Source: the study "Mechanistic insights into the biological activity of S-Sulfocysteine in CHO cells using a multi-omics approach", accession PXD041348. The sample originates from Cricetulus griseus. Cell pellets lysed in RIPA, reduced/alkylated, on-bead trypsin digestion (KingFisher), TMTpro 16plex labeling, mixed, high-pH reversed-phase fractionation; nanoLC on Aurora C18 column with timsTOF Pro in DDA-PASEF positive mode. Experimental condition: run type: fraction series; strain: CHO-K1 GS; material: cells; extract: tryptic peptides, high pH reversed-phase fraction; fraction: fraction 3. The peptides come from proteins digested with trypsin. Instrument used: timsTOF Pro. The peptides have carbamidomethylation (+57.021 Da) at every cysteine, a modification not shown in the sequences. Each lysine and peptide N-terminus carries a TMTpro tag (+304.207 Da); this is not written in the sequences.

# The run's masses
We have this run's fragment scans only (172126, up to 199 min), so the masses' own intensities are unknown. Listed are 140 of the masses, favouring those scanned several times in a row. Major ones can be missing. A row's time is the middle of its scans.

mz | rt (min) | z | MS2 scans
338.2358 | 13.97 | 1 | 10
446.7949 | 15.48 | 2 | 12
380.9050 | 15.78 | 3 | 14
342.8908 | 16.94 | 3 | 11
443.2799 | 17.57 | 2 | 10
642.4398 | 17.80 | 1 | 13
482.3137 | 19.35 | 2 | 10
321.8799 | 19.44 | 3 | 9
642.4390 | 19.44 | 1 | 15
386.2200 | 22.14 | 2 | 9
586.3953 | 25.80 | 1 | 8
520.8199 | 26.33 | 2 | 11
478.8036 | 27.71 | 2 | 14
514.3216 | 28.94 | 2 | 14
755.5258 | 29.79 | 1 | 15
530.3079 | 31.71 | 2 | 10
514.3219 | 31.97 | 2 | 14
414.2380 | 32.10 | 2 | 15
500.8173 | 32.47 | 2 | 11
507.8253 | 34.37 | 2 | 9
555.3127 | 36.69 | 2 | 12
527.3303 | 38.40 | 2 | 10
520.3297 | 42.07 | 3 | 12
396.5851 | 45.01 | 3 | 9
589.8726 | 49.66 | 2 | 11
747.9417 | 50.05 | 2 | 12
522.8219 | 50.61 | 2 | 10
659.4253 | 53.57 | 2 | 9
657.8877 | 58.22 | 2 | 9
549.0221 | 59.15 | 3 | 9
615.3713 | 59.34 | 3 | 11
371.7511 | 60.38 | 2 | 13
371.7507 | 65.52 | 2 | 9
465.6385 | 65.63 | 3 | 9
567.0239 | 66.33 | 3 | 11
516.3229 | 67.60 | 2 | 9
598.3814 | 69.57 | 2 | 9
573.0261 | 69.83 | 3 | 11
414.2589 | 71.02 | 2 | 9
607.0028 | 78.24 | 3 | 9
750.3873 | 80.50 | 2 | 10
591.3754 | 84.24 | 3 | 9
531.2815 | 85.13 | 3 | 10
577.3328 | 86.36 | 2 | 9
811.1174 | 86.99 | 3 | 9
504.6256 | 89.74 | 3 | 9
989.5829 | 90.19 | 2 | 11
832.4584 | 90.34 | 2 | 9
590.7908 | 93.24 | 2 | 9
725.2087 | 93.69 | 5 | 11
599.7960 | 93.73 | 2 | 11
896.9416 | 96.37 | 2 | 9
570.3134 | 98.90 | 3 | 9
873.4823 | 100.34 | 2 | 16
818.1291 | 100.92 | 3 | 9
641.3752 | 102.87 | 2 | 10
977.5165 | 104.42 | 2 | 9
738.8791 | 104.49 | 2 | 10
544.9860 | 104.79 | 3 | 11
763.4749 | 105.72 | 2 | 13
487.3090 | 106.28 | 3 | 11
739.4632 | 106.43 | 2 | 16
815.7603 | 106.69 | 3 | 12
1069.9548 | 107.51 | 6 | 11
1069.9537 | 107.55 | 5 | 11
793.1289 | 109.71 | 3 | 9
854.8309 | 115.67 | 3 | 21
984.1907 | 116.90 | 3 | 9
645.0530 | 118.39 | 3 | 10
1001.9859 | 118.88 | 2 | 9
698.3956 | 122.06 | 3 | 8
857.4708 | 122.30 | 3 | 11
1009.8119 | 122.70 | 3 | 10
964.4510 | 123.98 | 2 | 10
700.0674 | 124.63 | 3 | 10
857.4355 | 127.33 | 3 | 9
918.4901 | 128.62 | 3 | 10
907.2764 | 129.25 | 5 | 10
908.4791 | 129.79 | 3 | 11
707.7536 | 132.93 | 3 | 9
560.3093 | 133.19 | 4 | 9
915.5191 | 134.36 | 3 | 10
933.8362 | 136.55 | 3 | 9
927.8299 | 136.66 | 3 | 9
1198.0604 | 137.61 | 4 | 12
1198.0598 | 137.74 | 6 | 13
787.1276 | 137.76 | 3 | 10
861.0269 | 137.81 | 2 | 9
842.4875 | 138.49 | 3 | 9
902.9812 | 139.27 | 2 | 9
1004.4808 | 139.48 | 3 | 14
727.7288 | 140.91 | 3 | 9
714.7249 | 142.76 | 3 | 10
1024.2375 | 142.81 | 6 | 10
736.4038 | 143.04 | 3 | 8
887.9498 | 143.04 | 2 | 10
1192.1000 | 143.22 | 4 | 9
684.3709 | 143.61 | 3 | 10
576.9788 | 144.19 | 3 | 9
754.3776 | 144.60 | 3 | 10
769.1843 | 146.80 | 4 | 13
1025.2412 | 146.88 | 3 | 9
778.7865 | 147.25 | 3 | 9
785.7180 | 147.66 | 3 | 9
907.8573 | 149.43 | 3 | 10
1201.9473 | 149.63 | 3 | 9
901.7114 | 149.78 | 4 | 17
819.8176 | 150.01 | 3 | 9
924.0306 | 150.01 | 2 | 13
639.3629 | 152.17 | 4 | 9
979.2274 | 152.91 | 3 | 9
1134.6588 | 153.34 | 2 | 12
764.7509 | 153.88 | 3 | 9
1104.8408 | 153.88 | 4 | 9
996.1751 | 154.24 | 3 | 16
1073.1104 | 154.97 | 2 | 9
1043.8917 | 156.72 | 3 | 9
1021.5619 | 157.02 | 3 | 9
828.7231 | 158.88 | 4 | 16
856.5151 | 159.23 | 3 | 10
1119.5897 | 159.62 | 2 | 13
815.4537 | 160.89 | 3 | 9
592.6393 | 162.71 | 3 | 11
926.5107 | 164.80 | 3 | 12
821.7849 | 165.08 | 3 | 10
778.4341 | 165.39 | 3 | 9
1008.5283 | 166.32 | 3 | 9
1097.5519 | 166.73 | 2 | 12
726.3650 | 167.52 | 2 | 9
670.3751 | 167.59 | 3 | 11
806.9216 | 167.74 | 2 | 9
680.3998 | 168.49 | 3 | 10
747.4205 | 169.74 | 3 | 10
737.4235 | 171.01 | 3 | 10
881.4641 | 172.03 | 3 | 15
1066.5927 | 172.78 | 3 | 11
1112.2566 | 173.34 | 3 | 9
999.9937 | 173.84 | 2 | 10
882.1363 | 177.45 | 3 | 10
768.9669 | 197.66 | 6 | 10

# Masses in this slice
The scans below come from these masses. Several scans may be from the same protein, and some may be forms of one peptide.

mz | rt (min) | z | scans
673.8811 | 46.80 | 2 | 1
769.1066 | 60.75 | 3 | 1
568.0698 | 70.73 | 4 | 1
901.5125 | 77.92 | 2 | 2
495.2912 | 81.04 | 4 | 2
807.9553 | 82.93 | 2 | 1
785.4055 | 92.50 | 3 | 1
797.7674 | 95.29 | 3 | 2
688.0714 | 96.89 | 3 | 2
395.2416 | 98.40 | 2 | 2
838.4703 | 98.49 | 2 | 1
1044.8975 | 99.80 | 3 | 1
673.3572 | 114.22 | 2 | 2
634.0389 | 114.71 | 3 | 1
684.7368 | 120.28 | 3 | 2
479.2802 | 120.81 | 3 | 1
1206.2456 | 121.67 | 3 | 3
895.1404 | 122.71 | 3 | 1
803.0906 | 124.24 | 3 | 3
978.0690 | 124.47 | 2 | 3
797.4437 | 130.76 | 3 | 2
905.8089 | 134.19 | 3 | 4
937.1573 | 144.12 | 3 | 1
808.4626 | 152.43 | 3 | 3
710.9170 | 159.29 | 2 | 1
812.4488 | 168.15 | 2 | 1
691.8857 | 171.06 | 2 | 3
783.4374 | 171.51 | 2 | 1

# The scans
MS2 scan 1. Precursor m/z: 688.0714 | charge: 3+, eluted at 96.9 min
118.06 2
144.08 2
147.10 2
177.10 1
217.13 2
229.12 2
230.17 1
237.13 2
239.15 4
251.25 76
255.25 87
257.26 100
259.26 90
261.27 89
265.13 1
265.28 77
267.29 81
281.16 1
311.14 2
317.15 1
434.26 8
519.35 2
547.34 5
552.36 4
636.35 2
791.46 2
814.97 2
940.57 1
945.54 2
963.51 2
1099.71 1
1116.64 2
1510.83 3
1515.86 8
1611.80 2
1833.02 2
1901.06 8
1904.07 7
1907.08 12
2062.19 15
Best match: ELPFGDKDTK 90%
Peak labels:
  434.26 b1
  519.35 a2
  547.34 b2
  552.36 y2
  791.46 b4
  814.97 y9++
  963.51 b6
  1510.83 b8
  1515.86 y8
  2062.19 precursor

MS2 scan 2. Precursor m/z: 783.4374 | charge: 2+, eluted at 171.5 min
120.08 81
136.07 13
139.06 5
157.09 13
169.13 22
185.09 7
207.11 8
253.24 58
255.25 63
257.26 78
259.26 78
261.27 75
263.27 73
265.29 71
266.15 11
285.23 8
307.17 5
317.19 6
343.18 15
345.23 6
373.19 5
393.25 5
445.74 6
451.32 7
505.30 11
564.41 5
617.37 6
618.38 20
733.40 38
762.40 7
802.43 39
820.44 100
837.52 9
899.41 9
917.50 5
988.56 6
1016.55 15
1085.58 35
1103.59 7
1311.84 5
Best match: EAIDSPVSFLAL 99%
Peak labels:
  120.08 imm F
  505.30 b2
  618.38 b3
  733.40 b4
  802.43 b5-H2O
  820.44 b5
  988.56 a7
  1016.55 b7
  1085.58 b8-H2O
  1103.59 b8

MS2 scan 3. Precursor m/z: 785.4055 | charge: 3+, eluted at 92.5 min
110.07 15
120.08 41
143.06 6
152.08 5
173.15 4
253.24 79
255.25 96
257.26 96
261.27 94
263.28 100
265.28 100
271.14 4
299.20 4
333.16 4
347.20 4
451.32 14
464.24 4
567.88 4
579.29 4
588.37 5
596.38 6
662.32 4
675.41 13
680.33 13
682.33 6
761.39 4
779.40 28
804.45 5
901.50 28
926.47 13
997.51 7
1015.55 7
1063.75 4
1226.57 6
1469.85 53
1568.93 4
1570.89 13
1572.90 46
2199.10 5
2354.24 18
Best match: NCTVFANDLNPESHK 99%
Peak labels:
  110.07 imm H
  120.08 imm F
  451.32 y1
  579.29 b2
  588.37 y2
  662.32 b3-H2O
  675.41 y3
  680.33 b3
  761.39 b4-H2O
  779.40 b4
  804.45 y4
  901.50 y5
  926.47 b5
  997.51 b6
  1015.55 y6
  1226.57 b8

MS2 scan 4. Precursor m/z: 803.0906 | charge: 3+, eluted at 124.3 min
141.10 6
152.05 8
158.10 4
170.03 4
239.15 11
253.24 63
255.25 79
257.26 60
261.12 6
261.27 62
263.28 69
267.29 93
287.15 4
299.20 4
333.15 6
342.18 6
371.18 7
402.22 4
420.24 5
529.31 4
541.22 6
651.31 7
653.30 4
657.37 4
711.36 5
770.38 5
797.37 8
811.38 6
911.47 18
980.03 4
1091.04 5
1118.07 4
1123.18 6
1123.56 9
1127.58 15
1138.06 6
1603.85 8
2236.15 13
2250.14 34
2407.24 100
Best match: not identified

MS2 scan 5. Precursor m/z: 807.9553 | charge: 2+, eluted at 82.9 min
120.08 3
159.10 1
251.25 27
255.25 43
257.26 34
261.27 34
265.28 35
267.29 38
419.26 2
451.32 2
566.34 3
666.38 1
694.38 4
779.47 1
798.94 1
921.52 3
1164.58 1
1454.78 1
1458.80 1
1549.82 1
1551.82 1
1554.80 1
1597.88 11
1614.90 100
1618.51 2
Best match: NFQLNQDK 90%
Peak labels:
  120.08 imm F
  419.26 b1
  451.32 y1
  566.34 y2
  666.38 a3
  694.38 b3
  798.94 precursor-H2O++
  921.52 b5
  1164.58 b7
  1614.90 precursor

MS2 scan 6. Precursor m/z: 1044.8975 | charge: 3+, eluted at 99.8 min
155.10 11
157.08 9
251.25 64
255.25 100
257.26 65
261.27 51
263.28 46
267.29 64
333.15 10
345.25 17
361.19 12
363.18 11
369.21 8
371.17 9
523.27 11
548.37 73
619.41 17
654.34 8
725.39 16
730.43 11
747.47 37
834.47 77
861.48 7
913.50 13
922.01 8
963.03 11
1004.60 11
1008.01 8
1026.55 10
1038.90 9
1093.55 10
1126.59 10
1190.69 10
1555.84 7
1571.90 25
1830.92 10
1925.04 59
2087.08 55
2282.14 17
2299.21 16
Best match: SNSQIPNASSPSSPTALANGTVQAPK 90%
Peak labels:
  548.37 y2
  619.41 y3
  730.43 y4-NH3
  747.47 y4
  834.47 b5
  913.50 b6-H2O
  922.01 y16++
  1004.60 y7
  1038.90 precursor-H2O+++
  1571.90 y13
  1830.92 b16
  2299.21 y21

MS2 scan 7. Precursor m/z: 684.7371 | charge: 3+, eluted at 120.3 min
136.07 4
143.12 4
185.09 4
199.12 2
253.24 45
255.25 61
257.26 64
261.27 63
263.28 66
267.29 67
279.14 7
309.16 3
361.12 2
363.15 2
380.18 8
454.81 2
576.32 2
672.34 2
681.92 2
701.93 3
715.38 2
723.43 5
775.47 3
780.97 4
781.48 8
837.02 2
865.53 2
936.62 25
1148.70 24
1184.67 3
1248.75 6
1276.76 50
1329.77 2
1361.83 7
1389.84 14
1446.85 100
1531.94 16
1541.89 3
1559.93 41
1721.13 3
Best match: AGAKPDQIGIITPY 99%
Peak labels:
  136.07 imm Y
  279.14 y2
  380.18 y3
  837.02 b11++
  936.62 b4
  1148.70 b6
  1248.75 a7
  1276.76 b7
  1389.84 b8
  1446.85 b9
  1531.94 a10
  1559.93 b10

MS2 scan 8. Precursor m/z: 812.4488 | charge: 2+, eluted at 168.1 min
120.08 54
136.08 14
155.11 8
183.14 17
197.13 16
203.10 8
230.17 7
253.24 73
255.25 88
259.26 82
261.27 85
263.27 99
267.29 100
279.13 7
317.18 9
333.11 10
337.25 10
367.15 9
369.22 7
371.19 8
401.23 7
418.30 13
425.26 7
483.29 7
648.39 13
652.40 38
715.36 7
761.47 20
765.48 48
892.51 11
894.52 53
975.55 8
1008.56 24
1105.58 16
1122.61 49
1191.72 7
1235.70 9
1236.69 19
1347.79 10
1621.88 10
Best match: ISFLENNLEQL 99%
Peak labels:
  120.08 imm F
  371.19 y3-H2O
  418.30 b1
  652.40 b3
  765.48 b4
  894.52 b5
  1008.56 b6
  1105.58 b7-NH3
  1122.61 b7
  1235.70 b8

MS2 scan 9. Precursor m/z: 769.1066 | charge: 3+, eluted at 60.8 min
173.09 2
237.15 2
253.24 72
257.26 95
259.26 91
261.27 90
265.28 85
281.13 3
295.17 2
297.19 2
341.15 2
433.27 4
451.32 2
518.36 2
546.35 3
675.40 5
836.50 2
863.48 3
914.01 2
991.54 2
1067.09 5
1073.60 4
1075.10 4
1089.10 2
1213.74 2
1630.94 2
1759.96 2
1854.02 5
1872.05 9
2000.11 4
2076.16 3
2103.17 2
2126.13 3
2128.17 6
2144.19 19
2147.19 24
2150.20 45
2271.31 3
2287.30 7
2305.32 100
Best match: QLESTQTESNKK 90%
Peak labels:
  433.27 b1
  451.32 y1
  518.36 a2
  546.35 b2
  675.40 b3
  863.48 b5
  991.54 b6
  1213.74 y5
  1630.94 y9
  1759.96 y10
  2305.32 precursor

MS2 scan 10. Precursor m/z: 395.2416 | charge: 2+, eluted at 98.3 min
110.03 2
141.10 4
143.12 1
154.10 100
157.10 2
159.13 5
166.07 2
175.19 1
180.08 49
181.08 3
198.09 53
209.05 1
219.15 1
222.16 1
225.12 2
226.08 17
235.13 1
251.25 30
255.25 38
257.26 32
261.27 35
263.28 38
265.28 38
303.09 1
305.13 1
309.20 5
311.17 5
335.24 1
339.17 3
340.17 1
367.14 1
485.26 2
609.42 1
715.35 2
Best match: no confident match

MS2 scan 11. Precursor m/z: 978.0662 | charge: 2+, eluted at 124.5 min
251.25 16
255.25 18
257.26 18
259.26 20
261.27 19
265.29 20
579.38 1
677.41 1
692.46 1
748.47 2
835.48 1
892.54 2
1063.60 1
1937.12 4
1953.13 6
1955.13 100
Best match: SATLASIDAELQK 90%
Peak labels:
  579.38 y2
  677.41 b4
  692.46 y3
  835.48 b6
  892.54 y5
  1063.60 b8
  1955.13 precursor

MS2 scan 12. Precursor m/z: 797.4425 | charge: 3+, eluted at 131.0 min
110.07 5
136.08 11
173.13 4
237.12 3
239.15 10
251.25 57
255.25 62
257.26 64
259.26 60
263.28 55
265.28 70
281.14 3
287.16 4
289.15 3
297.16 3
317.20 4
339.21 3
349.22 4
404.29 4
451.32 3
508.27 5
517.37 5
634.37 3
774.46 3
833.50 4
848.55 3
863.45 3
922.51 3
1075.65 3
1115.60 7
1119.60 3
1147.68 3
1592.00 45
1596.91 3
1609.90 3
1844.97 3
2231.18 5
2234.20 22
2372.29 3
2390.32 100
Best match: EISFAYEVLSNPEKR 90%
Peak labels:
  136.08 imm Y
  634.37 b3
  922.51 y13++
  1147.68 y7
  1609.90 y11

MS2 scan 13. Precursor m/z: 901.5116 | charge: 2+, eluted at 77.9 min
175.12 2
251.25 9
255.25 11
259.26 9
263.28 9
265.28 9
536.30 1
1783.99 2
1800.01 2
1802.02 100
Best match: GGGTVVQNNQAIALR 60%
Peak labels:
  175.12 y1
  1802.02 precursor

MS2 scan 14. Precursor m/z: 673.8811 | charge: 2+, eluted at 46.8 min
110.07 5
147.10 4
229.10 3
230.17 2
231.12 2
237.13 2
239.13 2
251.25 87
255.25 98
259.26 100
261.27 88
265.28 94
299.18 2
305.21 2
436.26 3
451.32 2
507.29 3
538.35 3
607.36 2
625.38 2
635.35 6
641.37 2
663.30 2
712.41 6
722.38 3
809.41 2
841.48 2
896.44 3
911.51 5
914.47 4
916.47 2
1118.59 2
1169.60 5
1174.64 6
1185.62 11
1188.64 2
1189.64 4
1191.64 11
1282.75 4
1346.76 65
Best match: MAQSSSK 90%
Peak labels:
  305.21 intact tag
  436.26 b1
  451.32 y1
  507.29 b2
  538.35 y2
  607.36 a3
  625.38 y3
  635.35 b3
  712.41 y4
  722.38 b4
  809.41 b5
  896.44 b6
  911.51 y6
  1346.76 precursor

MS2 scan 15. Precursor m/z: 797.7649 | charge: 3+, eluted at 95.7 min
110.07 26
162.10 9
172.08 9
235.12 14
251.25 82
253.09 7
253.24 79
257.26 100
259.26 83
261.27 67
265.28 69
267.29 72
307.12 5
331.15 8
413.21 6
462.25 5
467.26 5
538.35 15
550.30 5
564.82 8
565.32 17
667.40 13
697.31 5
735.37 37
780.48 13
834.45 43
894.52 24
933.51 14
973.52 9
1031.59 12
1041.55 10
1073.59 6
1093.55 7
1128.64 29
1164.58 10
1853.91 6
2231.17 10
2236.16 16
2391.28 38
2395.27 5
Best match: MNGQVVCAVPHNLESK 99%
Peak labels:
  110.07 imm H
  462.25 internal-PHNL
  538.35 y2
  550.30 b2
  564.82 y7++
  667.40 y3
  735.37 b4
  780.48 y4
  834.45 b5
  894.52 y5
  933.51 b6
  1031.59 y6
  1093.55 b7
  1128.64 y7
  1164.58 b8
  1853.91 b14
  2391.28 precursor

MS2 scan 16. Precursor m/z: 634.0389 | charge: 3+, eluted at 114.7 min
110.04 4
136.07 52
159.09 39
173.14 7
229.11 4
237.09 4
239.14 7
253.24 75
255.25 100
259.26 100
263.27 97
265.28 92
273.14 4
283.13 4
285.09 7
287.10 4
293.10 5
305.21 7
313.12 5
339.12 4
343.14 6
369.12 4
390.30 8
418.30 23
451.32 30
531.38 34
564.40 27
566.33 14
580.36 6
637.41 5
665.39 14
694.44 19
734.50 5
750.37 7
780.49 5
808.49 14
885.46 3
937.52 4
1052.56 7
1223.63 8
Best match: not identified

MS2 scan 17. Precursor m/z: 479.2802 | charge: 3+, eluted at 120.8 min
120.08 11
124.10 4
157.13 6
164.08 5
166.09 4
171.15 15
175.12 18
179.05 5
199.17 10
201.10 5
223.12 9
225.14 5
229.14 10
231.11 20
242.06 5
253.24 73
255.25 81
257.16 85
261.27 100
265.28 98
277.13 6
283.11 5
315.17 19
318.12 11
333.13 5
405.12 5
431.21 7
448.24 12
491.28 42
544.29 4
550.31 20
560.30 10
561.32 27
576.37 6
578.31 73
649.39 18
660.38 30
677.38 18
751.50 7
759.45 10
Best match: ADSVVVLLCR 99%
Peak labels:
  318.12 y2-NH3
  431.21 y3-NH3
  448.24 y3
  491.28 b2
  544.29 y4-NH3
  550.31 a3
  560.30 b3-H2O
  561.32 y4
  578.31 b3
  649.39 a4
  660.38 y5
  677.38 b4
  759.45 y6

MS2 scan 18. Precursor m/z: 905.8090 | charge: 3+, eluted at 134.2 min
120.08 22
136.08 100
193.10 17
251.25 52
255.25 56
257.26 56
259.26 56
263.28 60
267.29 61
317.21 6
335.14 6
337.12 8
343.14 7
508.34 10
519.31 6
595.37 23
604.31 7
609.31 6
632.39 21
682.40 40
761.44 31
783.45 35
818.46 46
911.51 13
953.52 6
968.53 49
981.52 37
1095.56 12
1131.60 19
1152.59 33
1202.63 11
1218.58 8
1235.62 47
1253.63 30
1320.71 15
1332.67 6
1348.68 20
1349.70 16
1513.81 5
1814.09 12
Best match: DVLEGYNGTIFAYGQTSSGK 99%
Peak labels:
  120.08 imm F
  136.08 imm Y
  508.34 y2
  519.31 b2
  595.37 y3
  632.39 b3
  682.40 y4
  761.44 b4
  783.45 y5
  818.46 b5
  911.51 y6
  953.52 a6
  968.53 y7
  981.52 b6
  1095.56 b7
  1131.60 y8
  1152.59 b8
  1202.63 y9
  1235.62 b9-H2O
  1253.63 b9
  1332.67 y10-NH3
  1349.70 y10

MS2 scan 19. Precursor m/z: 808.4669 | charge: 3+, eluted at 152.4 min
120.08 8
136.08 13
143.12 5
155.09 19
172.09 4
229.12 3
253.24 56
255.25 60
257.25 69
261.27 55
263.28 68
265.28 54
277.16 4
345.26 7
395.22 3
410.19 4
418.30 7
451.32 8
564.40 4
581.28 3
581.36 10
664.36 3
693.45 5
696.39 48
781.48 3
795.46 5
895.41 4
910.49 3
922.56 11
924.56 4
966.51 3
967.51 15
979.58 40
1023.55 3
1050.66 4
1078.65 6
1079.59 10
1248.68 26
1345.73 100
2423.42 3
Best match: LYDILGVPPGASENELK 90%
Peak labels:
  136.08 imm Y
  418.30 b1
  451.32 y1
  564.40 y2
  581.36 b2
  664.36 y10-H2O++
  693.45 y3
  696.39 b3
  922.56 b5
  979.58 b6
  1023.55 y6
  1078.65 b7
  1248.68 y9
  1345.73 y10

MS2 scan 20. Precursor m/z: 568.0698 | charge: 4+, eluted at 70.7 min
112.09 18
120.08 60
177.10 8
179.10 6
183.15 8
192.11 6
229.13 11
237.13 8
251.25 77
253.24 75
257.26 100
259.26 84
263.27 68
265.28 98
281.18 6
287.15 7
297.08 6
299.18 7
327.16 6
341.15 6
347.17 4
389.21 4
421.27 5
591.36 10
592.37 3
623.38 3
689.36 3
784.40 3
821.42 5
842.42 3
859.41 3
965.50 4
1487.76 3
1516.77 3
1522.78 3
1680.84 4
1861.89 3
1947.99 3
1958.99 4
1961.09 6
Best match: FRPLNESEVNRGDK 60%
Peak labels:
  112.09 imm R-NH3
  120.08 imm F
  591.36 b2-NH3

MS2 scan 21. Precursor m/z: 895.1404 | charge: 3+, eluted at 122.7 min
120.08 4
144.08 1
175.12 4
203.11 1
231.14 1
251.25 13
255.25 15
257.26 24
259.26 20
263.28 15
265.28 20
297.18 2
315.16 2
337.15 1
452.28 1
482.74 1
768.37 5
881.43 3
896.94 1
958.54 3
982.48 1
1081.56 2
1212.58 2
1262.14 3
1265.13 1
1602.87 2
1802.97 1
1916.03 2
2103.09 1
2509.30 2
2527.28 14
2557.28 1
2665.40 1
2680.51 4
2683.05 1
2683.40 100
Best match: FQGEDTVMIASKPYAFDR 90%
Peak labels:
  120.08 imm F
  175.12 y1
  452.28 b1
  768.37 y6
  881.43 b5
  958.54 b12++
  982.48 b6
  1081.56 b7
  1212.58 b8
  1602.87 y11
  1802.97 y13
  1916.03 b12
  2509.30 b17
  2683.40 precursor

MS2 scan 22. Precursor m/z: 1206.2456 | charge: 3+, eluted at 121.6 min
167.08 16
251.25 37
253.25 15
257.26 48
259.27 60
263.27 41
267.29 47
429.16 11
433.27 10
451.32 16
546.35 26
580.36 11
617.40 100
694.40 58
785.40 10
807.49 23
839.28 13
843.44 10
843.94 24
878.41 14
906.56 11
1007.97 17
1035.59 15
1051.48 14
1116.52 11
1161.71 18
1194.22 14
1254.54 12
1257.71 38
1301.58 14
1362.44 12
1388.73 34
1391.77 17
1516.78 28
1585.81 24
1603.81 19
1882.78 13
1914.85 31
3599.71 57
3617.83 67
Best match: QLAPGMVQQMQSVCSDCNGEGEVINEK 99%
Peak labels:
  433.27 b1
  451.32 y1
  546.35 b2
  580.36 y2
  617.40 b3
  694.40 y3
  807.49 y4
  906.56 y5
  1035.59 y6
  1257.71 b9
  1388.73 b10
  1516.78 b11
  1585.81 b12-H2O
  1603.81 b12
  1914.85 y14

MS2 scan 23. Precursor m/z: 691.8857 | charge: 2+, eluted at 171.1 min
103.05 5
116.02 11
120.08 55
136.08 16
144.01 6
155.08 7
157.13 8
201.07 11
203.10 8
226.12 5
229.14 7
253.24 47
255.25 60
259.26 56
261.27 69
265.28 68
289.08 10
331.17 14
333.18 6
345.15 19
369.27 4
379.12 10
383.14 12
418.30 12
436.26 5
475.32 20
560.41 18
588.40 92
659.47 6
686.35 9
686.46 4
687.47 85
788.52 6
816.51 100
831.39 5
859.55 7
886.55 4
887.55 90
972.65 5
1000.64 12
Best match: IGLVEALCGF 99%
Peak labels:
  120.08 imm F
  383.14 y3
  418.30 b1
  475.32 b2
  560.41 a3
  588.40 b3
  659.47 a4
  687.47 b4
  788.52 a5
  816.51 b5
  859.55 a6
  887.55 b6
  1000.64 b7

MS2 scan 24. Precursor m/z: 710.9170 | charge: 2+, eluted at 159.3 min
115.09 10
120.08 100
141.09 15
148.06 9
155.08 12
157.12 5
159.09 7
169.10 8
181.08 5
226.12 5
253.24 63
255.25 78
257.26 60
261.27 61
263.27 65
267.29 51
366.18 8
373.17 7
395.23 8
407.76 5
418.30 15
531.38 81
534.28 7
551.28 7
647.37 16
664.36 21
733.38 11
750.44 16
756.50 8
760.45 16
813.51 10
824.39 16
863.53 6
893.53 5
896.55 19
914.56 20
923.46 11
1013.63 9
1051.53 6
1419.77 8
Best match: LLPQGTVIFE 99%
Peak labels:
  120.08 imm F
  148.06 y1
  418.30 b1
  531.38 b2
  756.50 b4
  813.51 b5
  896.55 b6-H2O
  914.56 b6
  1013.63 b7

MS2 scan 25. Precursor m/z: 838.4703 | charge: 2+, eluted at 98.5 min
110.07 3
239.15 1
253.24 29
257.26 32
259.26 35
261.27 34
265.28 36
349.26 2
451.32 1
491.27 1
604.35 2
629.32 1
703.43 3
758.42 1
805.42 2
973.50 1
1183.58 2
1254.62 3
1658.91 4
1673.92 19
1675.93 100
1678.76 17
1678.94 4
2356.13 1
Best match: GELVTNCFK 90%
Peak labels:
  451.32 y1
  491.27 b2
  604.35 b3
  703.43 b4
  758.42 y3
  973.50 y5
  1675.93 precursor

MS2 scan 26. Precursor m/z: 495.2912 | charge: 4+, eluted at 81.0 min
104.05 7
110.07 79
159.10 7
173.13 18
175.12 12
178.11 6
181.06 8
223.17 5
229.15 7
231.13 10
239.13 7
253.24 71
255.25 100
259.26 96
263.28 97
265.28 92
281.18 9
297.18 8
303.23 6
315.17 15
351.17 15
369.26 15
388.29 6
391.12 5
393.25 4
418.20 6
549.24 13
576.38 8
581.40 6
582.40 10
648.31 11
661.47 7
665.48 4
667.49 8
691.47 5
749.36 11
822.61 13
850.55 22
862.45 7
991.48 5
Best match: KLHELTVMQDR 99%
Peak labels:
  104.05 imm M
  110.07 imm H
  175.12 y1
  369.26 b1++
  418.20 y3
  549.24 y4
  648.31 y5
  749.36 y6
  822.61 a2
  862.45 y7
  991.48 y8

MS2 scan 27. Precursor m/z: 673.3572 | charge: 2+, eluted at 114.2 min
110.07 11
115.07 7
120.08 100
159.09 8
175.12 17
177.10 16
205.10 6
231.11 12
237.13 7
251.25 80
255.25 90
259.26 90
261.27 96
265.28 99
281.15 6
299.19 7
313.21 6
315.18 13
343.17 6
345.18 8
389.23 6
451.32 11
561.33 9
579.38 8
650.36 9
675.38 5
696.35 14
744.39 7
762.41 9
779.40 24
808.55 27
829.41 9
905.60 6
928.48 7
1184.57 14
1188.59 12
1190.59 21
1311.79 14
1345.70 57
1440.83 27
Best match: FDEIASGFR 60%
Peak labels:
  120.08 imm F
  175.12 y1
  650.36 y6
  696.35 b3
  779.40 y7
  1345.70 precursor

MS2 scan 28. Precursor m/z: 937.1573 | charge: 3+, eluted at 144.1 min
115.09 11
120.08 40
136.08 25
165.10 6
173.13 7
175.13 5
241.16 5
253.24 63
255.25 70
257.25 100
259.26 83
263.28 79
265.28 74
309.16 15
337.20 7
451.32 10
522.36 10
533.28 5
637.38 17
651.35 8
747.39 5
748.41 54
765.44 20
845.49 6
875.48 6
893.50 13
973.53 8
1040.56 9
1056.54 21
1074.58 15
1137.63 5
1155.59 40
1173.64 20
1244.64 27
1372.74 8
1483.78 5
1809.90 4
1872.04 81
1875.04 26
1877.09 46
Best match: QLSDPQTVAGAFSYFQQDAK 99%
Peak labels:
  120.08 imm F
  136.08 imm Y
  451.32 y1
  522.36 y2
  637.38 y3
  748.41 b4
  765.44 y4
  875.48 y5-H2O
  893.50 y5
  973.53 b6
  1040.56 y6
  1074.58 b7
  1173.64 b8
  1372.74 b11

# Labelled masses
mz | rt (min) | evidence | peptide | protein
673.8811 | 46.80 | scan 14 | MAQSSSK | Cul1
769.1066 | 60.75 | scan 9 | QLESTQTESNKK | Kinesin-like protein (A0A061IA72)
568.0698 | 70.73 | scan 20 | FRPLNESEVNRGDK (uncertain) | Kinesin-like protein (A0A061IA72), if the peptide is right
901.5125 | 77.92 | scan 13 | GGGTVVQNNQAIALR (uncertain) | Kinesin-like protein (A0A061IA72), if the peptide is right
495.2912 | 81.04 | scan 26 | KLHELTVMQDR | Kinesin-like protein (A0A061IA72)
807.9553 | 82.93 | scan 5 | NFQLNQDK | Pomp
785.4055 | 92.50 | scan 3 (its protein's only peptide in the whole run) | NCTVFANDLNPESHK | Trmt5 (rests on one peptide)
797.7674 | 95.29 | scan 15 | MNGQVVCAVPHNLESK | Cold shock domain-containing protein E1 (A0A061IHC9)
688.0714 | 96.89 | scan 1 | ELPFGDKDTK | Cold shock domain-containing protein E1 (A0A061IHC9)
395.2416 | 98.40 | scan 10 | no label | -
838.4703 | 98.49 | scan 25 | GELVTNCFK | Cul1
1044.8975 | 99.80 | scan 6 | SNSQIPNASSPSSPTALANGTVQAPK | Lpcat4
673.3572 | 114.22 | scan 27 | FDEIASGFR (uncertain) | GLUT-1, if the peptide is right
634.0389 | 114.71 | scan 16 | no label | -
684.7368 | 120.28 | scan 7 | AGAKPDQIGIITPY | Upf1
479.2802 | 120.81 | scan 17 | ADSVVVLLCR | Upf1
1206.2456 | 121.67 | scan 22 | QLAPGMVQQMQSVCSDCNGEGEVINEK | Dnaja2
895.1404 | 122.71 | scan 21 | FQGEDTVMIASKPYAFDR | Kinesin-like protein (A0A061IA72)
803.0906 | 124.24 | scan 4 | no label | -
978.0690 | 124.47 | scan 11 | SATLASIDAELQK | Kinesin-like protein (A0A061IA72)
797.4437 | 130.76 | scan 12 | EISFAYEVLSNPEKR | Dnaja2
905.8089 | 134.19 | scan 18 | DVLEGYNGTIFAYGQTSSGK | Kinesin-like protein (A0A061IA72)
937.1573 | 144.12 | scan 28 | QLSDPQTVAGAFSYFQQDAK | Lpcat4
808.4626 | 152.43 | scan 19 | LYDILGVPPGASENELK | Dnaja2
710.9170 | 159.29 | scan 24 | LLPQGTVIFE | Cold shock domain-containing protein E1 (A0A061IHC9)
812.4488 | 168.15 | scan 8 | ISFLENNLEQL | Kinesin-like protein (A0A061IA72)
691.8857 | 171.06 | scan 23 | IGLVEALCGF | Dnaja2
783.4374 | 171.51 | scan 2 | EAIDSPVSFLAL | Upf1

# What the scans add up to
- Scans 1, 15 and 24: 3 peptides of Cold shock domain-containing protein E1 (H671_1g3182, A0A061IHC9). These scans cover residues 192-207, 339-348 and 423-432 of its 933 residues.
- Scans 2, 7 and 17: 3 peptides of Regulator of nonsense transcripts 1 (Upf1, A0A9J7F8A5). These scans cover residues 196-205, 563-574 and 796-809 of its 1131 residues.
- Scans 6 and 28: 2 peptides of Lysophosphatidylcholine acyltransferase 4 (Lpcat4, A0A3L7HFB2). These scans cover residues 365-384 and 495-520 of its 524 residues.
- Scans 8, 9, 11, 18, 21 and 26: 6 peptides of Kinesin-like protein (H671_3g9463, A0A061IA72). These scans cover residues 33-50, 72-91, 527-539, 610-621, 771-781 and 839-849 of its 970 residues. Scans 13 and 20 may belong here too.
- Scans 12, 19, 22 and 23: 4 peptides of DnaJ homolog subfamily A member 2 (Dnaja2, A0A8C2MJR1). These scans cover residues 9-25, 49-63, 173-199 and 273-282 of its 412 residues.
- Scans 14 and 25: 2 peptides of Cullin-1 (Cul1, G3GXG0). These scans cover residues 411-417 and 588-596 of its 776 residues.